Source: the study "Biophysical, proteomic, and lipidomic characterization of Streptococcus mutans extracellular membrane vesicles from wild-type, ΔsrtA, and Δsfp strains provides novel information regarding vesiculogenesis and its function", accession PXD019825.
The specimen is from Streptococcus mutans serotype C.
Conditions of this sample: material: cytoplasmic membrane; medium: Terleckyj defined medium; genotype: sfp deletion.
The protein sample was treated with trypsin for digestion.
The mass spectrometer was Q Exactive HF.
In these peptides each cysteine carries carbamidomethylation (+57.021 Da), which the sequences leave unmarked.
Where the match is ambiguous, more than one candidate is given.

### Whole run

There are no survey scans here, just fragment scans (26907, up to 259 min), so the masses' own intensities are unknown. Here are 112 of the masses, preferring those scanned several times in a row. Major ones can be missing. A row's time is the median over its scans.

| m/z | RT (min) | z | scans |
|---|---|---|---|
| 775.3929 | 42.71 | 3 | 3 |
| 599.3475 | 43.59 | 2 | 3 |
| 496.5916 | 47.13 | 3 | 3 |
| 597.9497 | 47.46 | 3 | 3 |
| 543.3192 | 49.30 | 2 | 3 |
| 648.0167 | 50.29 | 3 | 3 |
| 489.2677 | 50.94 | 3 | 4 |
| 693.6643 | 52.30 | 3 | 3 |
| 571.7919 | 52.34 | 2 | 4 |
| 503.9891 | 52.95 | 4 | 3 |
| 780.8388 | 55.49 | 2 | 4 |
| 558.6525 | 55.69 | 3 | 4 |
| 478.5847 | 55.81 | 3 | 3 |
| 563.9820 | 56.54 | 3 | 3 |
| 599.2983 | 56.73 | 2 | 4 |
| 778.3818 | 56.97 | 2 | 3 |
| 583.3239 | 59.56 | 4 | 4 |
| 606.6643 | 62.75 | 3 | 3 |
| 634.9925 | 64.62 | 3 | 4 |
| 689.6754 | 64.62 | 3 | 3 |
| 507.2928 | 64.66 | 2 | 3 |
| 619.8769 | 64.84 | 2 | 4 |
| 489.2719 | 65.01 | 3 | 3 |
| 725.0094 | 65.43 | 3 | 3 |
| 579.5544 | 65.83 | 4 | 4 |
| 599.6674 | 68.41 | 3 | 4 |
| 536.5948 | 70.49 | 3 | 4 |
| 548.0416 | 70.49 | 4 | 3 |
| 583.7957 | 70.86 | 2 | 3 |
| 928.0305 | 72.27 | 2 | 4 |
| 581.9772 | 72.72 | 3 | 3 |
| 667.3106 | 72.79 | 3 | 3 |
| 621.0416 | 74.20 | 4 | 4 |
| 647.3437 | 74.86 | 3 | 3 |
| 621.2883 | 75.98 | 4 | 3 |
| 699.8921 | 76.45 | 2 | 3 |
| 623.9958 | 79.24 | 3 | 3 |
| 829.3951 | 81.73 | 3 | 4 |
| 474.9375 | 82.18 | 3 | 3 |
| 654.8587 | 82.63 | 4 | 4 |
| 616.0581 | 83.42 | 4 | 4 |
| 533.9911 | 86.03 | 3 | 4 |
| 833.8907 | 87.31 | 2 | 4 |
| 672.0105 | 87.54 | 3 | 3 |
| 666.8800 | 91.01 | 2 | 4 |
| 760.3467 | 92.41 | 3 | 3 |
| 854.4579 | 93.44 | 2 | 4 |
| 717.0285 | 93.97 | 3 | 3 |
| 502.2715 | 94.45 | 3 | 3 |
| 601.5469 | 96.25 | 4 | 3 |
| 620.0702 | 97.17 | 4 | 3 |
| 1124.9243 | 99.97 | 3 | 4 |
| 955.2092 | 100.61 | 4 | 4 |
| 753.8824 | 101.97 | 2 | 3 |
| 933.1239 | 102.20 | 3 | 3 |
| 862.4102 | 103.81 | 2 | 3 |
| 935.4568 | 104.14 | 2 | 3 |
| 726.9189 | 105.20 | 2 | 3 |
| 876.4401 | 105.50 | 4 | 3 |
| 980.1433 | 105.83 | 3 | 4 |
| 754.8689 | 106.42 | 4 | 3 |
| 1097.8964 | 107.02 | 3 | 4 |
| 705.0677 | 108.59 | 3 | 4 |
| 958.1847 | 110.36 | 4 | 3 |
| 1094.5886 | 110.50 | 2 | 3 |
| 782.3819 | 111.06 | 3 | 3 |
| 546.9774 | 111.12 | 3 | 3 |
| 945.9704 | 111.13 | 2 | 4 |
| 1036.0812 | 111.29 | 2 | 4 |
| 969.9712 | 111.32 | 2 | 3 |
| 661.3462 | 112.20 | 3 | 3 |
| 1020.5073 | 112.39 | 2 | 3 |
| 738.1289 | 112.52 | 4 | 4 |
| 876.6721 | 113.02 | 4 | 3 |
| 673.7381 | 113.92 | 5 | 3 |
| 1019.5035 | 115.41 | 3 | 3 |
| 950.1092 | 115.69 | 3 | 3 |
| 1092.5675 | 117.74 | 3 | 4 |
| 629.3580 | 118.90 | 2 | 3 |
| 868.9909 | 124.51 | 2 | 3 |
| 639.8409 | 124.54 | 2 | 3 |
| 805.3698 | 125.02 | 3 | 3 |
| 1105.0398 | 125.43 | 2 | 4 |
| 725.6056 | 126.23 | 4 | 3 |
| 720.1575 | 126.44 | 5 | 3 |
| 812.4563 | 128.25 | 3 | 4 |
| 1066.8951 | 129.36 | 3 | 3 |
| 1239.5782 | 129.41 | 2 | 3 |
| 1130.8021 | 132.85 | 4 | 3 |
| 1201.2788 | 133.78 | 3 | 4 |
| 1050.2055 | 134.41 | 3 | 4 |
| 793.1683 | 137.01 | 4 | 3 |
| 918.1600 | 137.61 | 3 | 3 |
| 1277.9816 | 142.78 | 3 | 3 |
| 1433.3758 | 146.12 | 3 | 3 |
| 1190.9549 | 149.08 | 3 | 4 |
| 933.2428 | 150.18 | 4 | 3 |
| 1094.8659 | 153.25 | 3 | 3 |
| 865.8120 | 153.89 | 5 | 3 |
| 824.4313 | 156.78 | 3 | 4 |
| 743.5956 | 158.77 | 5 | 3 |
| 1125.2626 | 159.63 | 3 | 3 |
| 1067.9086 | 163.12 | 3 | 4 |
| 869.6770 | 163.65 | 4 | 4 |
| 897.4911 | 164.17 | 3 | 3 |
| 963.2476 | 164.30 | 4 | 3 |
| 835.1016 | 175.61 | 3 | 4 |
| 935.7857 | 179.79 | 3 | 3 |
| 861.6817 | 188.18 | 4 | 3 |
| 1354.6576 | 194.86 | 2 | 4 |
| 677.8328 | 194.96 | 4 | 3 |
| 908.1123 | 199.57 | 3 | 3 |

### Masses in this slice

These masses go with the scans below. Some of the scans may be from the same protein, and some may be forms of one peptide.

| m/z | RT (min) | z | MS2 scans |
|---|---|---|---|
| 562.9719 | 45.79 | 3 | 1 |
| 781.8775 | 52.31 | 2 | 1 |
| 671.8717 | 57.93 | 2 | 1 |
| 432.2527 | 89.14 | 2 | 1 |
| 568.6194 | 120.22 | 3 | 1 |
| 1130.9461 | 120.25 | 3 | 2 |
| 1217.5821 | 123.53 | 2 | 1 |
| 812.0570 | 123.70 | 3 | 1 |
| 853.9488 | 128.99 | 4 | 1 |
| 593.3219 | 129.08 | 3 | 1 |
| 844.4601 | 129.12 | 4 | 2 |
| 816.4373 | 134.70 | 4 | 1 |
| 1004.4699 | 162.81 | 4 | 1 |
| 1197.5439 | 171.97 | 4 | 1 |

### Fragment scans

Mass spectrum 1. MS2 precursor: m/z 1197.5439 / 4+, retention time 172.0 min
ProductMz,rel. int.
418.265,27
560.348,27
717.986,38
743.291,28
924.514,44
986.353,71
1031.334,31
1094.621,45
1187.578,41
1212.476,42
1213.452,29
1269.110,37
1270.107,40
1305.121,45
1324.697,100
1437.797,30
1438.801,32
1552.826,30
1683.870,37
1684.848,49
ID: no reliable match

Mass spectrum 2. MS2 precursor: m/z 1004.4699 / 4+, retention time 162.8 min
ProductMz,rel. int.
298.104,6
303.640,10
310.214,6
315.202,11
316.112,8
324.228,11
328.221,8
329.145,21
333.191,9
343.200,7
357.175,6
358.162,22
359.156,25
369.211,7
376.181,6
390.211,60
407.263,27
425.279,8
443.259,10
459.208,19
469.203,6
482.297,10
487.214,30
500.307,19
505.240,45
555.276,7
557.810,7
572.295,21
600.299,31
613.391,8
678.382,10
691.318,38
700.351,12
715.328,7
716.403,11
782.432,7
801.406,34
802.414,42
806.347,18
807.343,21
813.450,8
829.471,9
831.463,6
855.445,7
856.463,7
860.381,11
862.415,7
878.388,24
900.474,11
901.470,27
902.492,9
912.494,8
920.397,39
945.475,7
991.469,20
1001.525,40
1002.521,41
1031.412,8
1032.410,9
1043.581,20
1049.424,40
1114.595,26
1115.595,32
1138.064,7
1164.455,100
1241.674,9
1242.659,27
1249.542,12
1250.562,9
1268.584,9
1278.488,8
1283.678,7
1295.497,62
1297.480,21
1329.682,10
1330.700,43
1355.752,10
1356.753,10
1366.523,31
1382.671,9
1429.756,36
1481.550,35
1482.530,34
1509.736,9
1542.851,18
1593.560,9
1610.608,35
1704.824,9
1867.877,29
ID: unassigned
A peptide near this m/z would explain some peaks: TLLTALDSNIAQLLIVSQLTVTQEQAPK, 3+, precursor 1003.57. Ions: y3+ at 315.202, b3+ at 328.221, y4+ at 443.259, b5+ at 500.307, b6+ at 613.391, y7+ at 801.406, y8+ at 900.474, y9+ at 1001.525, b12+ at 1241.674

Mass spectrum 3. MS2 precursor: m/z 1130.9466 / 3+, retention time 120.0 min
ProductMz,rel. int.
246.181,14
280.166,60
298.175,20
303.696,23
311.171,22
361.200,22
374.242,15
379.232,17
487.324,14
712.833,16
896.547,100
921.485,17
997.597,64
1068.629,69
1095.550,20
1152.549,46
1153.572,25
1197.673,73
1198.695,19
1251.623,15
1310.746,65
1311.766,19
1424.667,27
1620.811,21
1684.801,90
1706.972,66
ID: KVGM[+15.9949]TQIFTESGEFIPVTVIEATPNVVLQVK
Posterior probability: 90%
From: Large ribosomal subunit protein uL3 (rplC, Q8DS16)
Peak annotations: y8+ at 896.547, b15+ at 1684.801, y11+ at 1197.673, y10+ at 1068.629, y16+ at 1706.972, y12+ at 1310.746, y9+ at 997.597, int PVT-H2O at 280.166, b13+ at 1424.667, b21-NH3++ at 1153.572, int PNV at 311.171, b15-CH4SO+ at 1620.811, int PVT at 298.175, b8+ at 921.485, b13++ at 712.833, y3+ at 374.242, y4+ at 487.324, y2+ at 246.181

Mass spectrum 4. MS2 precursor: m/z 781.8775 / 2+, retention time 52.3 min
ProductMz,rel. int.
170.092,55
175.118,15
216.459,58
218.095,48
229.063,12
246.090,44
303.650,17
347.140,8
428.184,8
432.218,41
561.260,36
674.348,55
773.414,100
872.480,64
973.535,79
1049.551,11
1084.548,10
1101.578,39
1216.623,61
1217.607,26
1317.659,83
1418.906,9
ID: NMTDQTVVLEAGER
Posterior probability: 99%
From: dUTP diphosphatase (dutA, Q93D84)
Peak annotations: y7+ at 773.414, y12+ at 1317.659, y9+ at 973.535, y8+ at 872.480, y11+ at 1216.623, y6+ at 674.348, a2+ at 218.095, b2+ at 246.090, y4+ at 432.218, y10+ at 1101.578, y5+ at 561.260, y1+ at 175.118, b2-NH3+ at 229.063, y10-NH3+ at 1084.548, b3+ at 347.140

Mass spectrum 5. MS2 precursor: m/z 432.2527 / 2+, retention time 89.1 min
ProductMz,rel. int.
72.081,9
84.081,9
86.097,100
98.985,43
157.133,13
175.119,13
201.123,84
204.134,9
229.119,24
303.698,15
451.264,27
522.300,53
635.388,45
ID: unknown

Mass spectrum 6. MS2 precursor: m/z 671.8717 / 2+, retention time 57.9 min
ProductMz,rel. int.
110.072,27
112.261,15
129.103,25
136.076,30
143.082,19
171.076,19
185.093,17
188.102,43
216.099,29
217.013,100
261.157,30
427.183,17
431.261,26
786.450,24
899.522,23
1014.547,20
ID: NTLDLNQIAVNK
Posterior probability: 99%
From: Glycoside hydrolase family 25 protein (IGS65_004515, A0AAX1K624)
Peak annotations: a2+ at 188.102, y2+ at 261.157, b2+ at 216.099, y4+ at 431.261, y1-H2O+ at 129.103, y7+ at 786.450, y8+ at 899.522, y9+ at 1014.547, b4-NH3+ at 427.183

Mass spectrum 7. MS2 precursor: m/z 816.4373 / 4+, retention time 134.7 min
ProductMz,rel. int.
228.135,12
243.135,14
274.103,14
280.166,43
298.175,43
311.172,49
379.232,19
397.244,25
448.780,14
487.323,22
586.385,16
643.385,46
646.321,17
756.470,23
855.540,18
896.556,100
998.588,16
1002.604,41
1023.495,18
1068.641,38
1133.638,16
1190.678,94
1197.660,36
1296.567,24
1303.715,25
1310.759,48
Relative to scan 3, the neutral mass is about 128.10 Da lighter. Shared peaks include scan 3's y4+, y8+, y10+ and y12+. Moved by the same mass: that scan's b13+ to 1296.567 (b12+ here).
ID: VGM[+15.9949]TQIFTESGEFIPVTVIEATPNVVLQVK
Posterior probability: 90%
From: Large ribosomal subunit protein uL3 (rplC, Q8DS16)
Peak annotations: y8+ at 896.556, int PNV at 311.172, y12+ at 1310.759, int PVT at 298.175, int PVT-H2O at 280.166, y10+ at 1068.641, int PVTV at 397.244, b12+ at 1296.567, y4+ at 487.323, b9+ at 1023.495, b6+ at 646.321, y5+ at 586.385, int ESG at 274.103, y8++ at 448.780

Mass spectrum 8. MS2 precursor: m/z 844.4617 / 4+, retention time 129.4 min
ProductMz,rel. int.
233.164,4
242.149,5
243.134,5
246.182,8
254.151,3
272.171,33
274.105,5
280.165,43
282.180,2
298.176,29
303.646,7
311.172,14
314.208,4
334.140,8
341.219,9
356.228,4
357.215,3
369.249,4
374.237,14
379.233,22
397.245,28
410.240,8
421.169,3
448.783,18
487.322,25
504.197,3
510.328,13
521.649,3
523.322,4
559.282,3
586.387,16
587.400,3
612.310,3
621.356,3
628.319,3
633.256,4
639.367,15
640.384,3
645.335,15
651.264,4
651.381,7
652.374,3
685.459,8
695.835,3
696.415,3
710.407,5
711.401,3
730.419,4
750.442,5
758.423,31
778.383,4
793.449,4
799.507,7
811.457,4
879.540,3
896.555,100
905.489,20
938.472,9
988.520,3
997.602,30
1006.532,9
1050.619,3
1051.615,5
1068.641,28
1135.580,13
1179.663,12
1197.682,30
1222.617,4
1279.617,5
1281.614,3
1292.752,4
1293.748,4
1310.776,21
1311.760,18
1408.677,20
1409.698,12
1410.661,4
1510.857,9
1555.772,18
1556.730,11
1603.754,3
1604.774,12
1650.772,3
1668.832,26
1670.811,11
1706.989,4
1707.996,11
Relative to scan 3, this peptide measures about 16.00 Da lighter. The peaks in common include that scan's y3+, y4+, y8+, y9+, y10+, y11+, y12+ and y16+. Moved by the same mass: that scan's b8+ to 905.489, b13+ to 1408.677, b15+ to 1668.832.
ID: KVGMTQIFTESGEFIPVTVIEATPNVVLQVK
Posterior probability: 99%
From: Large ribosomal subunit protein uL3 (rplC, Q8DS16)
Peak annotations: y8+ at 896.555, int PVT-H2O at 280.165, b7+ at 758.423, y9+ at 997.602, y11+ at 1197.682, int PVT at 298.176, y10+ at 1068.641, int PVTV at 397.245, b15+ at 1668.832, y4+ at 487.322, y12+ at 1310.776, b13+ at 1408.677, b8+ at 905.489, b14+ at 1555.772, y8++ at 448.783, y5+ at 586.387, int PVTVIE at 639.367, b6+ at 645.335, y3+ at 374.237, int PNV at 311.172, int PVTVI at 510.328, b10+ at 1135.580, y11-H2O+ at 1179.663, b9+ at 1006.532, int VLQ at 341.219, y14+ at 1510.857, int GEF at 334.140, int PNVV at 410.240, y2+ at 246.182, y6+ at 685.459, y7+ at 799.507, int PNVVLQ at 651.381, b12+ at 1279.617, y10-NH3+ at 1051.615, int IE at 243.134, int QI at 242.149, int ESG at 274.105, y12-NH3+ at 1293.748, y16+ at 1706.989, b11+ at 1222.617, y12-H2O+ at 1292.752, y3-H2O+ at 356.228, int PNVVL at 523.322, int TVI at 314.208, b14++ at 778.383, b9-H2O+ at 988.520, b13-H2O++ at 695.835, y10-H2O+ at 1050.619, b6-NH3+ at 628.319, y8-NH3+ at 879.540, int SGEF at 421.169, y13-H2O++ at 696.415, y3-NH3+ at 357.215, b10-H2O++ at 559.282

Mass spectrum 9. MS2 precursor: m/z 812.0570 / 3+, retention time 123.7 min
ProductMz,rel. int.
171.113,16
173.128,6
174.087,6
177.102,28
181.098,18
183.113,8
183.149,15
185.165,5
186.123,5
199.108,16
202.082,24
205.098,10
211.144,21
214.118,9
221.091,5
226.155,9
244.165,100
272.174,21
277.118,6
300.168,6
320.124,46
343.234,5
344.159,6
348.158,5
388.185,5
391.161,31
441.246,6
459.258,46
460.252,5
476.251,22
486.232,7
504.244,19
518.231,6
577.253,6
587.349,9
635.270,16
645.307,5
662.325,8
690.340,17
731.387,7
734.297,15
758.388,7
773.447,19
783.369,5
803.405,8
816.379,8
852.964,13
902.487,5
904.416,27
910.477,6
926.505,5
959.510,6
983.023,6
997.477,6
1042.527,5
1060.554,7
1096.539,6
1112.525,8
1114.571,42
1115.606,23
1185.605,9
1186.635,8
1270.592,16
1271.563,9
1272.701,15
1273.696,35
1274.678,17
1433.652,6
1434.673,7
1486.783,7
ID: GFDAIWIPTYGTDSGYFEAVPK
Posterior probability: 99%
From: Glycoside hydrolase family 25 protein (IGS65_004515, A0AAX1K624)
Peak annotations: y2+ at 244.165, b3+ at 320.124, b4+ at 391.161, a2+ at 177.102, a5+ at 476.251, b5+ at 504.244, y12+ at 1270.592, int PTYGTD at 635.270, b2+ at 205.098, y2-H2O+ at 226.155, y10+ at 1112.525, b7+ at 803.405, y15++ at 816.379, b5-H2O+ at 486.232, y13+ at 1433.652, y3+ at 343.234, int FEA at 348.158

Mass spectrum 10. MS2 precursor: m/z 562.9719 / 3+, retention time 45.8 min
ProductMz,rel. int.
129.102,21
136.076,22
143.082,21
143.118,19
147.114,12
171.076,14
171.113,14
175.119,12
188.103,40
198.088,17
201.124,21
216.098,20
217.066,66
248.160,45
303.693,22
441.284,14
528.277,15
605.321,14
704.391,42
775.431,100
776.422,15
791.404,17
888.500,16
Compared with scan 6, this peptide measures about 344.17 Da heavier. Recurring here: that scan's b2+. Moved by the same mass: scan 6's y2+ to 605.321 (y5+ here), y4+ to 775.431 (y7+ here).
ID: NTLDLNQIAVNKDTK
Posterior probability: 99%
From: Glycoside hydrolase family 25 protein (IGS65_004515, A0AAX1K624)
Peak annotations: y7+ at 775.431, y2+ at 248.160, y6+ at 704.391, a2+ at 188.103, y1-H2O+ at 129.102, b2+ at 216.098, int AV-CO at 143.118, b2-H2O+ at 198.088, y8+ at 888.500, y5+ at 605.321, int AV at 171.113, y1+ at 147.114

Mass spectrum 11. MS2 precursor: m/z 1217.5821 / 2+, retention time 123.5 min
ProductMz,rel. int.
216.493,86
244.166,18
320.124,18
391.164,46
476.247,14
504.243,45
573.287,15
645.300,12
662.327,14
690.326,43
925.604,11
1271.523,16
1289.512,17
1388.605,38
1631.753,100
The same neutral mass as scan 9, at another charge and at about the same time. Shared peaks include that scan's b3+, b4+, b5+ and y2+.
ID: GFDAIWIPTYGTDSGYFEAVPK
Posterior probability: 90%
From: Glycoside hydrolase family 25 protein (IGS65_004515, A0AAX1K624)
Peak annotations: y15+ at 1631.753, b4+ at 391.164, b5+ at 504.243, b6+ at 690.326, b3+ at 320.124, y2+ at 244.166, a6+ at 662.327

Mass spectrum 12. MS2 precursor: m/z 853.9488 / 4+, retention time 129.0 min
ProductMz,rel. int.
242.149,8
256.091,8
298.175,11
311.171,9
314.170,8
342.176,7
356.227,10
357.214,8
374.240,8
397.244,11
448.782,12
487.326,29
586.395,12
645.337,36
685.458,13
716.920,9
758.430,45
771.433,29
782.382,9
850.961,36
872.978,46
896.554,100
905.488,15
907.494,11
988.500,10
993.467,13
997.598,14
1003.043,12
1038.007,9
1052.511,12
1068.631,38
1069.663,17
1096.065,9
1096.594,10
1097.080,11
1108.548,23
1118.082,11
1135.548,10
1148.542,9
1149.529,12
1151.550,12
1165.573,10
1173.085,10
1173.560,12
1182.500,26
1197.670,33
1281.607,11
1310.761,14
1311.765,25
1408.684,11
ID: unidentified

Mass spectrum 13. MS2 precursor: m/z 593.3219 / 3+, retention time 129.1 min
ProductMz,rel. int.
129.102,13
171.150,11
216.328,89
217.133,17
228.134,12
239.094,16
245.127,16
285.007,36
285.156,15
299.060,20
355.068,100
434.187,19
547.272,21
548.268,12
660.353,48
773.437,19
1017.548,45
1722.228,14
ID: VVQGVFMPFLLIDGDK
Posterior probability: 90%
From: dUTP diphosphatase (dutA, Q93D84)
Peak annotations: y6+ at 660.353, y9+ at 1017.548, y5+ at 547.272, y4+ at 434.187, y7+ at 773.437, int VQG at 285.156, y1-H2O+ at 129.102, a2+ at 171.150

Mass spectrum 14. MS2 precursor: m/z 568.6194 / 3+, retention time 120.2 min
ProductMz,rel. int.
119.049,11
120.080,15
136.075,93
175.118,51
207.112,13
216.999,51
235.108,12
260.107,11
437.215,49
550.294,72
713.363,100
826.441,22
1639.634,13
ID: AYMQVGEVLYLFDR
Posterior probability: 90%
From: dUTP diphosphatase (dutA, Q93D84)
Peak annotations: y5+ at 713.363, immonium Y at 136.075, y4+ at 550.294, y1+ at 175.118, y3+ at 437.215, y6+ at 826.441, immonium F at 120.080, a2+ at 207.112, b2+ at 235.108, int MQ at 260.107

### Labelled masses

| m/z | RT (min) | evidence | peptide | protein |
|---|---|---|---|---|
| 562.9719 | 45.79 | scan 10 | NTLDLNQIAVNKDTK | Glycoside hydrolase family 25 protein (A0AAX1K624) |
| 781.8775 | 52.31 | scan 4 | NMTDQTVVLEAGER | dutA |
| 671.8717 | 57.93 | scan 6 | NTLDLNQIAVNK | Glycoside hydrolase family 25 protein (A0AAX1K624) |
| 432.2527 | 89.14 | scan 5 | not assigned | - |
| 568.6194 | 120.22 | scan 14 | AYMQVGEVLYLFDR | dutA |
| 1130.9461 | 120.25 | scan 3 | KVGM[+15.9949]TQIFTESGEFIPVTVIEATPNVVLQVK | rplC |
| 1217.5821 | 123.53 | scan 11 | GFDAIWIPTYGTDSGYFEAVPK | Glycoside hydrolase family 25 protein (A0AAX1K624) |
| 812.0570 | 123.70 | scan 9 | GFDAIWIPTYGTDSGYFEAVPK | Glycoside hydrolase family 25 protein (A0AAX1K624) |
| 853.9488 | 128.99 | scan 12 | not assigned | - |
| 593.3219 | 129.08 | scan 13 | VVQGVFMPFLLIDGDK | dutA |
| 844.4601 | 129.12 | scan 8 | KVGMTQIFTESGEFIPVTVIEATPNVVLQVK | rplC |
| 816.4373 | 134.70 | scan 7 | VGM[+15.9949]TQIFTESGEFIPVTVIEATPNVVLQVK | rplC |
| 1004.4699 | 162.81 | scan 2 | not assigned | - |
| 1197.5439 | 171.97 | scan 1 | not assigned | - |

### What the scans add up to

- Scans 3, 7 and 8: 2 peptides of Large ribosomal subunit protein uL3 (rplC, Q8DS16). These scans cover residues 9-39 of its 208 residues.
- Scans 4, 13 and 14: 3 peptides of dUTP diphosphatase (dutA, Q93D84). These scans cover residues 53-66 and 104-133 of its 147 residues.
- Scans 6, 9, 10 and 11: 3 peptides of Glycoside hydrolase family 25 protein (IGS65_004515, A0AAX1K624). These scans cover residues 214-235 and 256-270 of its 282 residues.